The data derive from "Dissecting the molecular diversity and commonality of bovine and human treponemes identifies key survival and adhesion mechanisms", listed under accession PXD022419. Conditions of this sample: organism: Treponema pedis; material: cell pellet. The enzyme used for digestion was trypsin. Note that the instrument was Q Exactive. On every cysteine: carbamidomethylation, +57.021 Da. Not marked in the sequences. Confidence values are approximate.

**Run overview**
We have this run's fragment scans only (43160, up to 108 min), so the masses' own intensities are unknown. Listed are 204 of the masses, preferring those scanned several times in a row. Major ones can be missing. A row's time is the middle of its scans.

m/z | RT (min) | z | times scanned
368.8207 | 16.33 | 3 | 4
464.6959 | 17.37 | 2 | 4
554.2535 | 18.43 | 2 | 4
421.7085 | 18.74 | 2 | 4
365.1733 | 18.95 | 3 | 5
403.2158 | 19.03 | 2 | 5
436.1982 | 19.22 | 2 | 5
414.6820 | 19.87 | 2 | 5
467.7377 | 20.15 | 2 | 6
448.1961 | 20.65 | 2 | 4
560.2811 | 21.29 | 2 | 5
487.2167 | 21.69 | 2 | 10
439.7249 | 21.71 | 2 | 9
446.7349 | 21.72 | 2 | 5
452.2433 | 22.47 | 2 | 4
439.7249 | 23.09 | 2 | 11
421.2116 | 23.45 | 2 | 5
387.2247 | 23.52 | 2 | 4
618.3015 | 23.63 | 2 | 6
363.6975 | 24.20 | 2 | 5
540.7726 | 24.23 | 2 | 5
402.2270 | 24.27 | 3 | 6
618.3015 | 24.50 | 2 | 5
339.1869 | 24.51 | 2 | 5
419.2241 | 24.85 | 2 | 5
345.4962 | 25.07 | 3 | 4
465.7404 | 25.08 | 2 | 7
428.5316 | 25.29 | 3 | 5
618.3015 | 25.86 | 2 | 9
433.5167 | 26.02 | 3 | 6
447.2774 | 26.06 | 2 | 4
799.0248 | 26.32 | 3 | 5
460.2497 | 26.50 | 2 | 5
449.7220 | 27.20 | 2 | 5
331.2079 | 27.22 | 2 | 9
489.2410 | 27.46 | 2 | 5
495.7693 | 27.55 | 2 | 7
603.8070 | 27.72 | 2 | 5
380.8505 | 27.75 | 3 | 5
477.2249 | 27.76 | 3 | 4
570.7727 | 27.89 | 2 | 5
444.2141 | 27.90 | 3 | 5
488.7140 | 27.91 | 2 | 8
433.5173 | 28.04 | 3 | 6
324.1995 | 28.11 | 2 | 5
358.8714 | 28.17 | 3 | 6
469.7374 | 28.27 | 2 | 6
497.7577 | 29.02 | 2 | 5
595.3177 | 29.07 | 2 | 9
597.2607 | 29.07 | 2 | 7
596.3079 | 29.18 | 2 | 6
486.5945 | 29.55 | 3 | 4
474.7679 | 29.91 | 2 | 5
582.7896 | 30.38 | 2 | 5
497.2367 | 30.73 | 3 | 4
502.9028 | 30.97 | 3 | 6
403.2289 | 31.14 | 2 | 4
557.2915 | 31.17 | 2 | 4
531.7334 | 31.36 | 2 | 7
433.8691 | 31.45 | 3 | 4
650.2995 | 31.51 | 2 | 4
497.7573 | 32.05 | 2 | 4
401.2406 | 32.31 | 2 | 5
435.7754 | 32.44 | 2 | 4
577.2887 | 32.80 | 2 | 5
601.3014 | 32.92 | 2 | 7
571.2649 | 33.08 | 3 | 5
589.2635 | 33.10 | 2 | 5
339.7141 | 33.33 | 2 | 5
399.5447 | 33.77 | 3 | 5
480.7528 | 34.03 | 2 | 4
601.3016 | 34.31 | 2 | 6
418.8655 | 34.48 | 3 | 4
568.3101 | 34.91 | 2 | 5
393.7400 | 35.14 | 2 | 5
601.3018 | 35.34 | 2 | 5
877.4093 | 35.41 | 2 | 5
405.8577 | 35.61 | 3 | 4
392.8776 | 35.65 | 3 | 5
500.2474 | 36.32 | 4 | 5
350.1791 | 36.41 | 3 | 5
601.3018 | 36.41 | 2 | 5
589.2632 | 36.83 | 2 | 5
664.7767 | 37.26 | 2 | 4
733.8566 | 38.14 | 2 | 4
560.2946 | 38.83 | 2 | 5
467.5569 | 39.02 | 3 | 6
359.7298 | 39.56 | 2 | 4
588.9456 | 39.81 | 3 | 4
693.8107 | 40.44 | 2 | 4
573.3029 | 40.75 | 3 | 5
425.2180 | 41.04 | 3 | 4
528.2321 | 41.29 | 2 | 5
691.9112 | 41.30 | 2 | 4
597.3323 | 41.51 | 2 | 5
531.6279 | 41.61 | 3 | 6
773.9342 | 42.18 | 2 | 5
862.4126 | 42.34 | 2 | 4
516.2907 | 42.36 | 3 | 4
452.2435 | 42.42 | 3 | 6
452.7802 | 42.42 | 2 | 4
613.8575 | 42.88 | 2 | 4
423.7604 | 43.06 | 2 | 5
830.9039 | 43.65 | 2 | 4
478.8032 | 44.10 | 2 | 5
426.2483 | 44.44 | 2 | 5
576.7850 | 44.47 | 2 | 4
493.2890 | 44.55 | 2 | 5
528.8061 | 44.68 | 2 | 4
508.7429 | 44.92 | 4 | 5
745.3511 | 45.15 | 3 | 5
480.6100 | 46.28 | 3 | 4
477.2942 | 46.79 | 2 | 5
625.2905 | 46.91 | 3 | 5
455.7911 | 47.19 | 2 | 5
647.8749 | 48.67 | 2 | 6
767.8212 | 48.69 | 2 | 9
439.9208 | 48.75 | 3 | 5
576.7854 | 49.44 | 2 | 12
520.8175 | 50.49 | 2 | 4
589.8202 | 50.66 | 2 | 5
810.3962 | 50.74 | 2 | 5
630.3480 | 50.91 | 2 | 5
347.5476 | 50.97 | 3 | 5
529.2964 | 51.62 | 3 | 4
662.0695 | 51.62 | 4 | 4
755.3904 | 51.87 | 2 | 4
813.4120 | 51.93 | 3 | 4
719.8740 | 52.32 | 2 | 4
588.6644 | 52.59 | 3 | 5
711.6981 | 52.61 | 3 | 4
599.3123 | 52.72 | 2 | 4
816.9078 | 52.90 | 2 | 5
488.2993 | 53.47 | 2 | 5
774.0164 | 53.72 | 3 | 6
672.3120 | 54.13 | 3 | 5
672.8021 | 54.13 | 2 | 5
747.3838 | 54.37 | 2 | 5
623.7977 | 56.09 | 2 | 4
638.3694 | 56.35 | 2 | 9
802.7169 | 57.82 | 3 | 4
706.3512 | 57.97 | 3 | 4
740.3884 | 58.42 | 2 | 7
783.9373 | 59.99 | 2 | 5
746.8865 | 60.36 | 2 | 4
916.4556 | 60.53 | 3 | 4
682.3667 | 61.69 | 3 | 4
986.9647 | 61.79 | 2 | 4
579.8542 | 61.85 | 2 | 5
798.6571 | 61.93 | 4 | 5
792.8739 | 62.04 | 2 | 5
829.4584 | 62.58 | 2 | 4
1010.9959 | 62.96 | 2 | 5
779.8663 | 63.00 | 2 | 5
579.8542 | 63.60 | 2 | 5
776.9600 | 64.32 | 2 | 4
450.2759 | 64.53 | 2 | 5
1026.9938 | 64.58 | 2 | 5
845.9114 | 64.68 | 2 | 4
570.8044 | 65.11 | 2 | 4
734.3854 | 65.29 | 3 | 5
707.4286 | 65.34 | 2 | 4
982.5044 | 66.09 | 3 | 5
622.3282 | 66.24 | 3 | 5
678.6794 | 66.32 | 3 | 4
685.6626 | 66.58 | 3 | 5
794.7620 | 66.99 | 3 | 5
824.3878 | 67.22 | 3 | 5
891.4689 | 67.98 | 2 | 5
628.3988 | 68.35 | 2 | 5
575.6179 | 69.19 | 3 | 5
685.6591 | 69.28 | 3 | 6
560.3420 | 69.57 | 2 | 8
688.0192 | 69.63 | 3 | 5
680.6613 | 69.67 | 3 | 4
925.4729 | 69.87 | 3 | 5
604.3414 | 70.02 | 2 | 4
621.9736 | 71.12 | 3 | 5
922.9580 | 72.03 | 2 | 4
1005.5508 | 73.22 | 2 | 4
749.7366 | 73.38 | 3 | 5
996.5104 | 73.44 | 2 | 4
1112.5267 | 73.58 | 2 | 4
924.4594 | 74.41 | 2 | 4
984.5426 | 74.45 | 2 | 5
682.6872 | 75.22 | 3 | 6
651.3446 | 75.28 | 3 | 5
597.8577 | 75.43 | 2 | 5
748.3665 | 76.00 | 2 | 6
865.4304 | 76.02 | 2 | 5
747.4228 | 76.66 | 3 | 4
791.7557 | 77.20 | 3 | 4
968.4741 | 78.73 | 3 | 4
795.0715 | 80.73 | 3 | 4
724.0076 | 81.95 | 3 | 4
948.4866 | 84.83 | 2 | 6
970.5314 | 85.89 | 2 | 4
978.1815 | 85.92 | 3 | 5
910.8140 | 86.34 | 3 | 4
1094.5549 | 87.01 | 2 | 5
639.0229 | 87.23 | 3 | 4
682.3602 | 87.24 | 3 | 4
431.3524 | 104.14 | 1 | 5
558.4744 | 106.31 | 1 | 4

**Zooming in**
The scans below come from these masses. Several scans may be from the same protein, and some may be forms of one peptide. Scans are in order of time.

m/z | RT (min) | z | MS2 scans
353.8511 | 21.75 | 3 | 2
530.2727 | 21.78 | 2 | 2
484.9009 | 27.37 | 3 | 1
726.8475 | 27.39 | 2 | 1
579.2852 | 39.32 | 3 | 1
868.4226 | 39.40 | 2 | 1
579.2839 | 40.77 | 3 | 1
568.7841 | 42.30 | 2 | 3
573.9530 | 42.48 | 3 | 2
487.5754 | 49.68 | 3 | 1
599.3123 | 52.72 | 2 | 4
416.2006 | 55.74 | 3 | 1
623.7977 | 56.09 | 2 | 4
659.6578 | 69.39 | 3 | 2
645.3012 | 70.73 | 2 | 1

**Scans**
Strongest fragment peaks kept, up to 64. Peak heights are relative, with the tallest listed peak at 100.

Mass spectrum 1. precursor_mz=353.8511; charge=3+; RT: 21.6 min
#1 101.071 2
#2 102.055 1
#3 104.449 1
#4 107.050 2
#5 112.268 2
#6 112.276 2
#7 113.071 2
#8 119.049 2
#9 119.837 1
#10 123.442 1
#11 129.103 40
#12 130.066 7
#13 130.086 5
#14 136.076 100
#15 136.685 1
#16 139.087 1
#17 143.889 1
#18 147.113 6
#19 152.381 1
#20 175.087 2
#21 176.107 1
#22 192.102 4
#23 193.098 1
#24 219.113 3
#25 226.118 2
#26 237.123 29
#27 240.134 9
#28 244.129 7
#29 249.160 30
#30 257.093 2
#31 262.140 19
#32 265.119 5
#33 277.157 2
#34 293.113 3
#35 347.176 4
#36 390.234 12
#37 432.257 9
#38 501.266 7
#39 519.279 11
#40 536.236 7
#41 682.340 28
Peak labels:
- 147.113: y1
- 262.140: y2
- 390.234: y3
- 519.279: y4
- 682.340: y5
- 265.119: b2
- 129.103: y1-18
- 130.086: y1-17
- 244.129: y2-18
- 501.266: y4-18
- 237.123: a2
- 249.160: YI-28 internal
- 277.157: YI internal
- 293.113: YE internal
- 536.236: YEKD internal
- 102.055: imm. E
- 136.076: imm. Y
Match: TYIYEKDK
Probability correct: 99%
Protein: Filament protein A (cfpA, S6A2D1, Treponema pedis)

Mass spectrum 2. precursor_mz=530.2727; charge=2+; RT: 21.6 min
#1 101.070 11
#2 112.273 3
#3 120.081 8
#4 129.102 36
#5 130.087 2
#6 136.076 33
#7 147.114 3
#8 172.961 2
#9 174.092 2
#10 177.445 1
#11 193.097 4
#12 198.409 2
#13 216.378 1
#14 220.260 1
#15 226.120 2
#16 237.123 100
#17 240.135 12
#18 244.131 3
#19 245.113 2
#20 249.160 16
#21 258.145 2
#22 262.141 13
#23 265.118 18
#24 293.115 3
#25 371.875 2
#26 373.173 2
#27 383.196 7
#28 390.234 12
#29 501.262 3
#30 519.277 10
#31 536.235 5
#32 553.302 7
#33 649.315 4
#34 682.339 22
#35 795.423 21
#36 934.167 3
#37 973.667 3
Same neutral mass as scan 1, in a different charge state and at about the same time. Shared peaks include that scan's b2, y1, y2, y3, y4 and y5.
Peak labels:
- 147.114: y1
- 262.141: y2
- 390.234: y3
- 519.277: y4
- 682.339: y5
- 795.423: y6
- 265.118: b2
- 129.102: y1-18
- 130.087: y1-17
- 244.131: y2-18
- 245.113: y2-17
- 501.262: y4-18
- 237.123: a2
- 240.135: EK-18 internal
- 258.145: EK internal
- 293.115: YE internal
- 373.173: EKD internal
- 536.235: YEKD internal
- 136.076: imm. Y
Match: TYIYEKDK
Probability correct: 99%
Protein: Filament protein A (cfpA, S6A2D1, Treponema pedis)

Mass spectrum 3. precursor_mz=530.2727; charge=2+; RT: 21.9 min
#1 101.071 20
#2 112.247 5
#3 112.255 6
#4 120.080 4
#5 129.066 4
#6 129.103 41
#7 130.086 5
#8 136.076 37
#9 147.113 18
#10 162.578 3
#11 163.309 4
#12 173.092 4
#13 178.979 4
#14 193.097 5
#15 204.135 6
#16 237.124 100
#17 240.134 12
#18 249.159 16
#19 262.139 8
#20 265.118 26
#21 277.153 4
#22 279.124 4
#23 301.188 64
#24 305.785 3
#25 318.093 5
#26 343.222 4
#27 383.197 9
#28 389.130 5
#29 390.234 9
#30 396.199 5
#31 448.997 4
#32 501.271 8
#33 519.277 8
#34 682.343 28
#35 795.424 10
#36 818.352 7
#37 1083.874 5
Same precursor as scan 2 and at about the same time. The peaks in common include scan 2's b2, y1, y2, y3, y4, y5 and y6.
Peak labels:
- 147.113: y1
- 262.139: y2
- 390.234: y3
- 519.277: y4
- 682.343: y5
- 795.424: y6
- 265.118: b2
- 129.103: y1-18
- 130.086: y1-17
- 501.271: y4-18
- 237.124: a2
- 249.159: YI-28 internal
- 277.153: YI internal
- 136.076: imm. Y
Match: TYIYEKDK
Probability correct: 99%
Protein: Filament protein A (cfpA, S6A2D1, Treponema pedis)

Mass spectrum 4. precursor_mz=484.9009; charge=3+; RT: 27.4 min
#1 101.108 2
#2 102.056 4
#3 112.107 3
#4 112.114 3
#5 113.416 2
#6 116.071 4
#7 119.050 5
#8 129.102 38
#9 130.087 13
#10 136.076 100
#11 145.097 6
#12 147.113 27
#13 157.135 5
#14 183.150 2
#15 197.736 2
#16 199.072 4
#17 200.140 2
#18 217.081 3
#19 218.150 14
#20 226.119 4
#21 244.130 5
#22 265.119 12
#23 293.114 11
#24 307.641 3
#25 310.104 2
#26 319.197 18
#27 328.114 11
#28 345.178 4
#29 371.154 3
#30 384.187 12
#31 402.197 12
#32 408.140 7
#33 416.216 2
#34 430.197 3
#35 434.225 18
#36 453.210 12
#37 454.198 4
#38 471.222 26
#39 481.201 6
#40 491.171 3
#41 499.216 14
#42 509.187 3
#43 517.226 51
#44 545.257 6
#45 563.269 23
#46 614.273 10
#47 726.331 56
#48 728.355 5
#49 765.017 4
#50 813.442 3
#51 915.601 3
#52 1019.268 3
Peak labels:
- 147.113: y1
- 218.150: y2
- 319.197: y3
- 434.225: y4
- 563.269: y5
- 726.331: y6
- 244.130: b2
- 345.178: b3
- 402.197: b4
- 517.226: b5
- 614.273: b6
- 307.641: b6^2+
- 129.102: y1-18
- 130.087: y1-17
- 200.140: y2-18
- 416.216: y4-18
- 545.257: y5-18
- 226.119: b2-18
- 384.187: b4-18
- 499.216: b5-18
- 199.072: DT-18 internal
- 217.081: DT internal
- 265.119: YE-28 internal
- 293.114: YE internal
- 371.154: TGDP internal
- 408.140: YED internal
- 509.187: YEDT internal
- 101.108: imm. K
- 102.056: imm. E
- 136.076: imm. Y
Match: DKTGDPLYEDTAK
Probability correct: 99%
Protein: Filament protein A (cfpA, S6A2D1, Treponema pedis)

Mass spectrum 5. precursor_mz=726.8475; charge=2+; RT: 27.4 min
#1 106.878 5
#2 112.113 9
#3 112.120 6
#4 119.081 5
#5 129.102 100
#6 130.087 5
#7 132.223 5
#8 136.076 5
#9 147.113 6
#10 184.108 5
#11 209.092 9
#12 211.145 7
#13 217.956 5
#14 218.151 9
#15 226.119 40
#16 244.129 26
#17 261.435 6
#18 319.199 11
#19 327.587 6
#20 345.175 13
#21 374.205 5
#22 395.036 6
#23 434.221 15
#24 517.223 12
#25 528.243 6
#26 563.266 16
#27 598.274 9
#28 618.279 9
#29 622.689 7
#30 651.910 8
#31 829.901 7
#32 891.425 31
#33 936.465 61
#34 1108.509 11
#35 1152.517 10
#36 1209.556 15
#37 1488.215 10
Same neutral mass as scan 4, in a different charge state and at about the same time. Recurring here: that scan's b2, b3, b5, y1, y2, y3, y4 and y5.
Peak labels:
- 147.113: y1
- 218.151: y2
- 319.199: y3
- 434.221: y4
- 563.266: y5
- 936.465: y8
- 1108.509: y10
- 1209.556: y11
- 244.129: b2
- 345.175: b3
- 517.223: b5
- 618.279: b11^2+
- 129.102: y1-18
- 130.087: y1-17
- 226.119: b2-18
- 211.145: PL internal
- 374.205: PLY internal
- 136.076: imm. Y
Match: DKTGDPLYEDTAK
Probability correct: 99%
Protein: Filament protein A (cfpA, S6A2D1, Treponema pedis)

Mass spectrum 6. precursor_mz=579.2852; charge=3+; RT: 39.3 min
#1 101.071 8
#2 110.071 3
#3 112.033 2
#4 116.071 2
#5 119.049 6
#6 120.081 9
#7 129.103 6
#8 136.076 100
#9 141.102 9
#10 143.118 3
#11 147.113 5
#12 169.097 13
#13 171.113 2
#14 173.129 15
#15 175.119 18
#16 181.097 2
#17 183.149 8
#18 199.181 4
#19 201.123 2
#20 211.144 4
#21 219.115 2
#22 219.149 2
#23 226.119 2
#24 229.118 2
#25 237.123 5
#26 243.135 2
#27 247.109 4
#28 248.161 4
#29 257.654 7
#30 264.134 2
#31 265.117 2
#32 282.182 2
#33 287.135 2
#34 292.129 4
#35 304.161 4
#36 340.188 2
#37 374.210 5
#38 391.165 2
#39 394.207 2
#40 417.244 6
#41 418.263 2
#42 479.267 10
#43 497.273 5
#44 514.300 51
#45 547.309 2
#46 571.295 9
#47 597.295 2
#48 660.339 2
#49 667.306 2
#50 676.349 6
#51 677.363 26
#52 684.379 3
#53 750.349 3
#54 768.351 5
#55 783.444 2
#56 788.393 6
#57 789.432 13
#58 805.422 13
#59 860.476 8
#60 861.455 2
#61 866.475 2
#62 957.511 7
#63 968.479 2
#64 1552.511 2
Peak labels:
- 175.119: y1
- 304.161: y2
- 417.244: y3
- 514.300: y4
- 257.654: y4^2+
- 677.363: y5
- 805.422: y6
- 968.479: y7
- 391.165: b3
- 667.306: b5
- 768.351: b6
- 287.135: y2-17
- 497.273: y4-17
- 660.339: y5-17
- 788.393: y6-17
- 394.207: y6-18^2+
- 750.349: b6-18
- 183.149: PI-28 internal
- 211.144: PI internal
- 229.118: DL internal
- 237.123: YT-28 internal
- 243.135: IE internal
- 247.109: YT-18 internal
- 264.134: YQ-28 internal
- 265.117: YT internal
- 292.129: YQ internal
- 340.188: PIE internal
- 374.210: YPI internal
- 101.071: imm. Q
- 136.076: imm. Y
Match: M[Oxidation]KDLYTYQYPIER
Probability correct: 99%
Protein: Filament protein A (cfpA, S6A2D1, Treponema pedis)
Another precursor seems to contribute: SIPAIEEGITK/2 at m/z 579.33, with y1 147.113, b2 201.123, y2 248.161, y5 547.309, y6 676.349, y7 789.432, y8 860.476

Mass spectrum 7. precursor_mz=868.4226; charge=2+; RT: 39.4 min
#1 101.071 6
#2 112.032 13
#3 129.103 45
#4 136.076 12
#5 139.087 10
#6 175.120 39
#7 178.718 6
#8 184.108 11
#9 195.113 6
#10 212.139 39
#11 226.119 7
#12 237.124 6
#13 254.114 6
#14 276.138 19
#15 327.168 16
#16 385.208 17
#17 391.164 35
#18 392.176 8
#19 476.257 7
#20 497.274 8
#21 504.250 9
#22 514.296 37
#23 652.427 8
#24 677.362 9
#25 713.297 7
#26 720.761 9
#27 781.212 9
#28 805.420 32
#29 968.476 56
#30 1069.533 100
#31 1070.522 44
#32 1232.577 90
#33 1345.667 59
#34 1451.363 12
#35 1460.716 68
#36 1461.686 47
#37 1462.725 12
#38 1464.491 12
The same neutral mass as scan 6, in a different charge state and at about the same time. Shared peaks include scan 6's b3, y1, y4, y5, y6 and y7.
Peak labels:
- 175.120: y1
- 514.296: y4
- 677.362: y5
- 805.420: y6
- 968.476: y7
- 1069.533: y8
- 1232.577: y9
- 1345.667: y10
- 1460.716: y11
- 276.138: b2
- 391.164: b3
- 504.250: b4
- 497.274: y4-17
- 212.139: b2-64
- 327.168: b3-64
- 476.257: a4
- 101.071: imm. Q
- 136.076: imm. Y
Match: M[Oxidation]KDLYTYQYPIER
Probability correct: 99%
Protein: Filament protein A (cfpA, S6A2D1, Treponema pedis)

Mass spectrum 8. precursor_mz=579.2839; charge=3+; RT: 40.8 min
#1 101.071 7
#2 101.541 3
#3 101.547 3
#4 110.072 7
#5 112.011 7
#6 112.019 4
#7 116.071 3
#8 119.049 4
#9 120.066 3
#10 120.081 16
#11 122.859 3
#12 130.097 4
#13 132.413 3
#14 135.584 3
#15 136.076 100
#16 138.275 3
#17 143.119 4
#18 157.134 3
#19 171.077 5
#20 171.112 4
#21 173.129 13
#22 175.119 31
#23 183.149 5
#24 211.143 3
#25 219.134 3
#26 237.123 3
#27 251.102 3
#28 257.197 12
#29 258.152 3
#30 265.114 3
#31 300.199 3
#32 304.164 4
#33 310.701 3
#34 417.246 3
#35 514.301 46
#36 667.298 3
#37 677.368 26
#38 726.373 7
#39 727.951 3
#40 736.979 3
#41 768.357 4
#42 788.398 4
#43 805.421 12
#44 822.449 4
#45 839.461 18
The same neutral mass as scan 7, at another charge. The peaks in common include that scan's y1, y4, y5 and y6.
Peak labels:
- 175.119: y1
- 304.164: y2
- 417.246: y3
- 514.301: y4
- 677.368: y5
- 805.421: y6
- 768.357: b6
- 788.398: y6-17
- 183.149: PI-28 internal
- 211.143: PI internal
- 101.071: imm. Q
- 136.076: imm. Y
Match: M[Oxidation]KDLYTYQYPIER
Probability correct: 99%
Protein: Filament protein A (cfpA, S6A2D1, Treponema pedis)

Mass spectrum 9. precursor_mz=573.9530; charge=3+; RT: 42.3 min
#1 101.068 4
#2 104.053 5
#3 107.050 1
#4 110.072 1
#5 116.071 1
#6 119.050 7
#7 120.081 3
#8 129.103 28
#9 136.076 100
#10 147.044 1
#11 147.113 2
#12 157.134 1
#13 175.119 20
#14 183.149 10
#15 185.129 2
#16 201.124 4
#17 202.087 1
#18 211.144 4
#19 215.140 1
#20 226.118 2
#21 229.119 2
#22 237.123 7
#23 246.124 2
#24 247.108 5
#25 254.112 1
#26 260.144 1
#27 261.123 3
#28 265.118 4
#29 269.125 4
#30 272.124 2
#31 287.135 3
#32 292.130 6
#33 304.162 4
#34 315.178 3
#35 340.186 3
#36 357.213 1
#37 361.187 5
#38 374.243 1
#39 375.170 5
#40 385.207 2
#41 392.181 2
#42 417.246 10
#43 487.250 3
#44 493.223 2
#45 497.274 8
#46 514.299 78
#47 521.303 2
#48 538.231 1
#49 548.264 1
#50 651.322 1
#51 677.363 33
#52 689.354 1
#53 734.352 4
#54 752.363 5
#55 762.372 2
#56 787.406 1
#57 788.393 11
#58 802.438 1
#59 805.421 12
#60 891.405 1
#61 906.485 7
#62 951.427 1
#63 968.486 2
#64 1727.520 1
Relative to scan 8, this peptide measures about 15.99 Da lighter. The peaks in common include that scan's y1, y2, y3, y4, y5 and y6. Moved by the same mass: that scan's b6 to 752.363.
Peak labels:
- 175.119: y1
- 304.162: y2
- 417.246: y3
- 514.299: y4
- 677.363: y5
- 805.421: y6
- 968.486: y7
- 260.144: b2
- 375.170: b3
- 651.322: b5
- 752.363: b6
- 287.135: y2-17
- 497.274: y4-17
- 787.406: y6-18
- 788.393: y6-17
- 734.352: b6-18
- 183.149: PI-28 internal
- 201.124: DL-28 internal
- 211.144: PI internal
- 229.119: DL internal
- 237.123: YT-28 internal
- 247.108: YT-18 internal
- 261.123: YP internal
- 265.118: YT internal
- 292.130: YQ internal
- 340.186: PIE internal
- 357.213: KDL internal
- 392.181: DLY internal
- 104.053: imm. M
- 136.076: imm. Y
Match: MKDLYTYQYPIER
Probability correct: 98%
Protein: Filament protein A (cfpA, S6A2D1, Treponema pedis)

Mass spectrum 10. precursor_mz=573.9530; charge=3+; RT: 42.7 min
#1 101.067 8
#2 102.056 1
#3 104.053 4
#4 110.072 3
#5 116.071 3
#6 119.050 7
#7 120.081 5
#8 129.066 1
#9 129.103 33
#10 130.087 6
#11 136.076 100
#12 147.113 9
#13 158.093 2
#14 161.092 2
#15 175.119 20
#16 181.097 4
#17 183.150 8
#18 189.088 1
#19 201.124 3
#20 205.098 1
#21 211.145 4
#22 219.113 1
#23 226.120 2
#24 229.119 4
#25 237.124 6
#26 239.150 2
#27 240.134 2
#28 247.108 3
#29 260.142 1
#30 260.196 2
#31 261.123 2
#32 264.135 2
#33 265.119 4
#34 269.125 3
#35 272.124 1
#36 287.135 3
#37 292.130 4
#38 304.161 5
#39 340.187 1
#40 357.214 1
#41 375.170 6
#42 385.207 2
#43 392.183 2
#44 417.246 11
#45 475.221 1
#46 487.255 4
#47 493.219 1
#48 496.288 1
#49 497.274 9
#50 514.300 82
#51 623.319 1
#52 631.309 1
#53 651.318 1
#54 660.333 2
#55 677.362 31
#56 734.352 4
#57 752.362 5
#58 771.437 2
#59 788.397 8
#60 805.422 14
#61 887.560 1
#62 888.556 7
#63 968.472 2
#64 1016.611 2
The same precursor as scan 9 and at about the same time. Shared peaks include that scan's b6, y1, y2, y3, y4, y5, y6 and y7.
Peak labels:
- 175.119: y1
- 304.161: y2
- 417.246: y3
- 514.300: y4
- 677.362: y5
- 805.422: y6
- 968.472: y7
- 260.142: b2
- 375.170: b3
- 651.318: b5
- 752.362: b6
- 158.093: y1-17
- 287.135: y2-17
- 496.288: y4-18
- 497.274: y4-17
- 660.333: y5-17
- 788.397: y6-17
- 734.352: b6-18
- 623.319: a5
- 183.150: PI-28 internal
- 201.124: DL-28 internal
- 211.145: PI internal
- 229.119: DL internal
- 237.124: YT-28 internal
- 247.108: YT-18 internal
- 261.123: YP internal
- 264.135: YQ-28 internal
- 265.119: YT internal
- 292.130: YQ internal
- 340.187: PIE internal
- 357.214: KDL internal
- 392.183: DLY internal
- 102.056: imm. E
- 104.053: imm. M
- 136.076: imm. Y
Match: MKDLYTYQYPIER
Probability correct: 99%
Protein: Filament protein A (cfpA, S6A2D1, Treponema pedis)

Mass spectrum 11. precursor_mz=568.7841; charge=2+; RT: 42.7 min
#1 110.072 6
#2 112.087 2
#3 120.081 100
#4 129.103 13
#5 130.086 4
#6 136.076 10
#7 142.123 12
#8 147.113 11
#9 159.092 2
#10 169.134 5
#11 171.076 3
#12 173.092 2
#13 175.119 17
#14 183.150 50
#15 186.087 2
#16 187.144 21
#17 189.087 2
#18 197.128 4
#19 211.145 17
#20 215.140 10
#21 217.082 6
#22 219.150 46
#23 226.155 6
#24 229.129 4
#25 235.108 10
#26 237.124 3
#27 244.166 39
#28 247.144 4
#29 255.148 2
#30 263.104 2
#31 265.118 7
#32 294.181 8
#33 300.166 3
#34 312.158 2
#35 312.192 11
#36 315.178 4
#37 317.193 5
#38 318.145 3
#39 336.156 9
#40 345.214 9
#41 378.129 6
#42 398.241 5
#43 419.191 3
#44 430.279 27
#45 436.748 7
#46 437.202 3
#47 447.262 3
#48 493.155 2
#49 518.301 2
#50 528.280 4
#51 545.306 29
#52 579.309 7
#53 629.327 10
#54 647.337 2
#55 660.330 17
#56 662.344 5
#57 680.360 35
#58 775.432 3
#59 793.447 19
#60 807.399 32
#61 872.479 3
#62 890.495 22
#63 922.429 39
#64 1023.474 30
Peak labels:
- 175.119: y1
- 317.193: y3
- 430.279: y4
- 545.306: y5
- 660.330: y6
- 807.399: y7
- 922.429: y8
- 1023.474: y9
- 215.140: b2
- 229.129: y2-17
- 300.166: y3-17
- 528.280: y5-17
- 197.128: b2-18
- 312.158: b3-18
- 187.144: a2
- 189.087: TD-28 internal
- 217.082: TD internal
- 235.108: DF-28 internal
- 263.104: DF internal
- 378.129: DFD internal
- 493.155: DFDD internal
- 112.087: imm. R-17
- 120.081: imm. F
Match: ITDFDDLAAR
Probability correct: 99%
Protein: Filament protein A (cfpA, S6A2D1, Treponema pedis)
Another precursor seems to contribute: FVPLTYATPK/2 at m/z 568.82, with y1 147.113, y2 244.166, b2 247.144, y3 345.214, y6 680.360, y7 793.447, y8 890.495

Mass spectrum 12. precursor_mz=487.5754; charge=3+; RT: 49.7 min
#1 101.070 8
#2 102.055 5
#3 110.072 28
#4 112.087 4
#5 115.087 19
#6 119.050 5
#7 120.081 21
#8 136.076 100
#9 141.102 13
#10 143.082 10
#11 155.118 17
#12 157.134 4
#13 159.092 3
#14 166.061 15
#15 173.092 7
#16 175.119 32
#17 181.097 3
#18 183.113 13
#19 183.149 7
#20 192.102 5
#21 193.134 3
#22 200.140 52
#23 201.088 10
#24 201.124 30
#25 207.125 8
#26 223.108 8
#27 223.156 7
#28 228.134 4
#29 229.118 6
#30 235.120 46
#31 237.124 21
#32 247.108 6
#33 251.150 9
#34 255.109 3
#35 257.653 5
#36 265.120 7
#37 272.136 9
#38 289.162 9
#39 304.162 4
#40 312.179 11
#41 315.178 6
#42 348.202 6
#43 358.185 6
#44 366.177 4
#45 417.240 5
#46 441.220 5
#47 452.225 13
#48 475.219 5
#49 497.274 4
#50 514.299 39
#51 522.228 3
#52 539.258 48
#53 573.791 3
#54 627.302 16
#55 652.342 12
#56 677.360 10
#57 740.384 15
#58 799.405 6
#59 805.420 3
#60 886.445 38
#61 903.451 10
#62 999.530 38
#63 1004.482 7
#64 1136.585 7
Relative to scan 9, this peptide measures about 259.13 Da lighter. Recurring here: that scan's y1, y2, y3, y4, y5 and y6.
Peak labels:
- 175.119: y1
- 304.162: y2
- 417.240: y3
- 514.299: y4
- 257.653: y4^2+
- 677.360: y5
- 805.420: y6
- 229.118: b2
- 497.274: y4-17
- 475.219: b4-18
- 201.124: a2
- 101.070: imm. Q
- 102.055: imm. E
- 112.087: imm. R-17
- 136.076: imm. Y
Match: DLYTYQYPIER
Probability correct: 99%
Protein: Filament protein A (cfpA, S6A2D1, Treponema pedis)
Another precursor seems to contribute: NIPHLSFLSYNR/3 at m/z 487.59, with b2 228.134, y2 289.162, y3 452.225, y4 539.258, y5 652.342, y6 799.405, y7 886.445, y8 999.530, y9 1136.585

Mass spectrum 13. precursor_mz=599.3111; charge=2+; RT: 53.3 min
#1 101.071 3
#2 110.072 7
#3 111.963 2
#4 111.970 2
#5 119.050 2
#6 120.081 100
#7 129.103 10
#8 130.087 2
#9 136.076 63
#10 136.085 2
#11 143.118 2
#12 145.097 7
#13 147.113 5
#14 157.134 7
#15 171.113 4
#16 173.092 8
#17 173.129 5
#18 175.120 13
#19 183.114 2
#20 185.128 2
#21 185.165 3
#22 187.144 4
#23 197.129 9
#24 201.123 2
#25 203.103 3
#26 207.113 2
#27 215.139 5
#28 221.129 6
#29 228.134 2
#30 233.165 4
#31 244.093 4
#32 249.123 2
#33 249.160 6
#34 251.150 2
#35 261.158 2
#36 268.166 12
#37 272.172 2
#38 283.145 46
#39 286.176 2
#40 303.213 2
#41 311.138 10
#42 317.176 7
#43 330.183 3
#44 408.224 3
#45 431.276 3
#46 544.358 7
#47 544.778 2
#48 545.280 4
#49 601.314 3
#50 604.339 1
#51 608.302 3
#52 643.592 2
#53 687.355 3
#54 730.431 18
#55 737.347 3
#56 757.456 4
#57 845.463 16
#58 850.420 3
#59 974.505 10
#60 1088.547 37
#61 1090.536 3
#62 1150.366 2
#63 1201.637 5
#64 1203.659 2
Peak labels:
- 147.113: y1
- 261.158: y2
- 408.224: y3
- 608.302: y5
- 737.347: y6
- 201.123: b2
- 129.103: y1-18
- 130.087: y1-17
- 183.114: b2-18
- 330.183: b3-18
- 173.129: a2
- 120.081: imm. F
Match: LSFLEAEFNK
Probability correct: 99%
Protein: Filament protein A (cfpA, S6A2D1, Treponema pedis)
Another precursor seems to contribute: FYITAINEDWIQKR/3 at m/z 599.65, with y1 175.120, y2 303.213, b2 311.138, y3 431.276, y4 544.358, y5 730.431, y6 845.463, y7 974.505, y8 1088.547, y9 1201.637

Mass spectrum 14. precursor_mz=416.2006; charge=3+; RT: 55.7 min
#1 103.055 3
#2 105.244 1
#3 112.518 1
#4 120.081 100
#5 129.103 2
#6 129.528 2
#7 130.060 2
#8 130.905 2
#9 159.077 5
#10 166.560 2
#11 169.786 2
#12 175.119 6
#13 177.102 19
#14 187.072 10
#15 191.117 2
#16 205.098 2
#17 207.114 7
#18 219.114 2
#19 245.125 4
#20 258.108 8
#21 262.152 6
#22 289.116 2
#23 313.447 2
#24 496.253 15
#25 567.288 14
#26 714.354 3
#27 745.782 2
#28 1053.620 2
Peak labels:
- 175.119: y1
- 262.152: y2
- 496.253: y4
- 567.288: y5
- 714.354: y6
- 205.098: b2
- 245.125: y2-17
- 177.102: a2
- 159.077: AS internal
- 187.072: AD internal
- 191.117: FA-28 internal
- 219.114: FA internal
- 258.108: ADA internal
- 120.081: imm. F
Match: GFADAAFASFSR
Probability correct: 99%
Protein: Filament protein A (cfpA, S6A2D1, Treponema pedis)

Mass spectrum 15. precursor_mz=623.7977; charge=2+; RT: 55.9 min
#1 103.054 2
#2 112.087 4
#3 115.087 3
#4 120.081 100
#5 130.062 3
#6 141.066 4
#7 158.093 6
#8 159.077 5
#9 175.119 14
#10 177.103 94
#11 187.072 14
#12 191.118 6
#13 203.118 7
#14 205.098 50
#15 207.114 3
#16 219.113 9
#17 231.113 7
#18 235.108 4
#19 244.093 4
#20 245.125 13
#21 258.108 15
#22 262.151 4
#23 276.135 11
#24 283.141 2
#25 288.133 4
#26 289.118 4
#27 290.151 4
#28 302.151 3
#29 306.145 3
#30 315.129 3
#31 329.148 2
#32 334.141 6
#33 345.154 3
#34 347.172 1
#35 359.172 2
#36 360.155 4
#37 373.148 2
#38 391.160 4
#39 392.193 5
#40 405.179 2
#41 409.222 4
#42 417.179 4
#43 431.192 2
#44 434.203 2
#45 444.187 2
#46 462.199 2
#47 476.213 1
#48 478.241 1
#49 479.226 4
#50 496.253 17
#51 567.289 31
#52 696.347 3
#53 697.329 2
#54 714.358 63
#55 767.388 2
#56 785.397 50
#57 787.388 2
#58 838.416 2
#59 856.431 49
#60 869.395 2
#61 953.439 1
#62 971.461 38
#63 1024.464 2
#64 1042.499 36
The same neutral mass as scan 14, at another charge and at about the same time. Shared peaks include scan 14's b2, y1, y2, y4, y5 and y6.
Peak labels:
- 175.119: y1
- 262.151: y2
- 409.222: y3
- 496.253: y4
- 567.289: y5
- 714.358: y6
- 785.397: y7
- 856.431: y8
- 971.461: y9
- 1042.499: y10
- 205.098: b2
- 276.135: b3
- 391.160: b4
- 462.199: b5
- 158.093: y1-17
- 245.125: y2-17
- 392.193: y3-17
- 478.241: y4-18
- 479.226: y4-17
- 696.347: y6-18
- 697.329: y6-17
- 767.388: y7-18
- 838.416: y8-18
- 373.148: b4-18
- 444.187: b5-18
- 177.103: a2
- 434.203: a5
- 141.066: AS-18 internal
- 159.077: AS internal
- 187.072: AD internal
- 191.118: FA-28 internal
- 207.114: SF-28 internal
- 219.113: FA internal
- 235.108: SF internal
- 258.108: ADA internal
- 288.133: FAS-18 internal
- 290.151: AAF internal
- 306.145: FAS internal
- 329.148: ADAA internal
- 334.141: FAD internal
- 405.179: FADA internal
- 112.087: imm. R-17
- 120.081: imm. F
Match: GFADAAFASFSR
Probability correct: 99%
Protein: Filament protein A (cfpA, S6A2D1, Treponema pedis)

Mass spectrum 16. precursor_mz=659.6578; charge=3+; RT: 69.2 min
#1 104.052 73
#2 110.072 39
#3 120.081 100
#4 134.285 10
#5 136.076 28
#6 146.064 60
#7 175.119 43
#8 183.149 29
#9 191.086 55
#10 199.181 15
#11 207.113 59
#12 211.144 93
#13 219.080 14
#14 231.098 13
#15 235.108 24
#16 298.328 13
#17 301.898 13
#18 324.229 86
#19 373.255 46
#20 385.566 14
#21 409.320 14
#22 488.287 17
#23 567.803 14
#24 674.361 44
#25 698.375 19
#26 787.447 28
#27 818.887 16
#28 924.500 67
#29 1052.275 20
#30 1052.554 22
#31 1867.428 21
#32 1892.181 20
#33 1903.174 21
Peak labels:
- 175.119: y1
- 373.255: y3
- 488.287: y4
- 674.361: y5
- 787.447: y6
- 924.500: y7
- 1052.554: y8
- 698.375: y11^2+
- 219.080: b2
- 191.086: a2
- 207.113: SF-28 internal
- 231.098: ET internal
- 235.108: SF internal
- 104.052: imm. M
- 110.072: imm. H
- 120.081: imm. F
Match: MSSFETEIQHLWDVVR
Probability correct: 99%
Protein: Filament protein A (cfpA, S6A2D1, Treponema pedis)

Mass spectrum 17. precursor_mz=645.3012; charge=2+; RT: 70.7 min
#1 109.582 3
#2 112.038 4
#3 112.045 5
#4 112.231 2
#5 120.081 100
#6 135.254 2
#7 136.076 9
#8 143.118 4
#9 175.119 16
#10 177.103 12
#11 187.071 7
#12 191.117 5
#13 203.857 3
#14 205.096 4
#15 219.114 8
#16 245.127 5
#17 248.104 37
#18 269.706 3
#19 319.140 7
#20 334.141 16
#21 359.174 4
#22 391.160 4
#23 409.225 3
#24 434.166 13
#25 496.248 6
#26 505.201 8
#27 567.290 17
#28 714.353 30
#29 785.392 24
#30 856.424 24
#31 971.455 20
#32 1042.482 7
Compared with scan 15, this peptide measures about 43.01 Da heavier. The peaks in common include scan 15's y3, y4, y5, y6, y7, y8, y9 and y10. Shifted by that mass: that scan's b2 to 248.104, b3 to 319.140, b4 to 434.166, b5 to 505.201.
Peak labels:
- 175.119: y1
- 409.225: y3
- 496.248: y4
- 567.290: y5
- 714.353: y6
- 785.392: y7
- 856.424: y8
- 971.455: y9
- 1042.482: y10
- 248.104: b2
- 319.140: b3
- 434.166: b4
- 505.201: b5
- 245.127: y2-17
- 187.071: AD internal
- 191.117: FA-28 internal
- 219.114: FA internal
- 334.141: FAD internal
- 120.081: imm. F
Match: [Carbamyl]-GFADAAFASFSR
Probability correct: 85%
Protein: Filament protein A (cfpA, S6A2D1, Treponema pedis)

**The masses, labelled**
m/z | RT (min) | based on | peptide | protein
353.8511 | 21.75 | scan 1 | TYIYEKDK | cfpA
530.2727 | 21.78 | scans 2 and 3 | TYIYEKDK | cfpA
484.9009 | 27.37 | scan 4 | DKTGDPLYEDTAK | cfpA
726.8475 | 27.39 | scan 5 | DKTGDPLYEDTAK | cfpA
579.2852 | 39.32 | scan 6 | M[Oxidation]KDLYTYQYPIER | cfpA
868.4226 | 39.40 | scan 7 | M[Oxidation]KDLYTYQYPIER | cfpA
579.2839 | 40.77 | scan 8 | M[Oxidation]KDLYTYQYPIER | cfpA
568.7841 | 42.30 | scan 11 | ITDFDDLAAR | cfpA
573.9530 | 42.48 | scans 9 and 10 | MKDLYTYQYPIER | cfpA
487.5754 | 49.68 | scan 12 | DLYTYQYPIER | cfpA
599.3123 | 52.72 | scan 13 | LSFLEAEFNK | cfpA
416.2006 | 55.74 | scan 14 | GFADAAFASFSR | cfpA
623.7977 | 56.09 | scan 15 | GFADAAFASFSR | cfpA
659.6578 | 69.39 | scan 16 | MSSFETEIQHLWDVVR | cfpA
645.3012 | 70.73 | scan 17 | [Carbamyl]-GFADAAFASFSR | cfpA

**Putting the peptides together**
- Scans 1, 2, 3, 4, 5, 6, 7, 8, 9, 10, 11, 12, 13, 14, 15, 16 and 17: 8 peptides of Filament protein A (cfpA, S6A2D1, Treponema pedis). These scans cover residues 319-334, 346-355, 366-378, 399-406, 418-430, 437-446 and 493-504 of its 593 residues.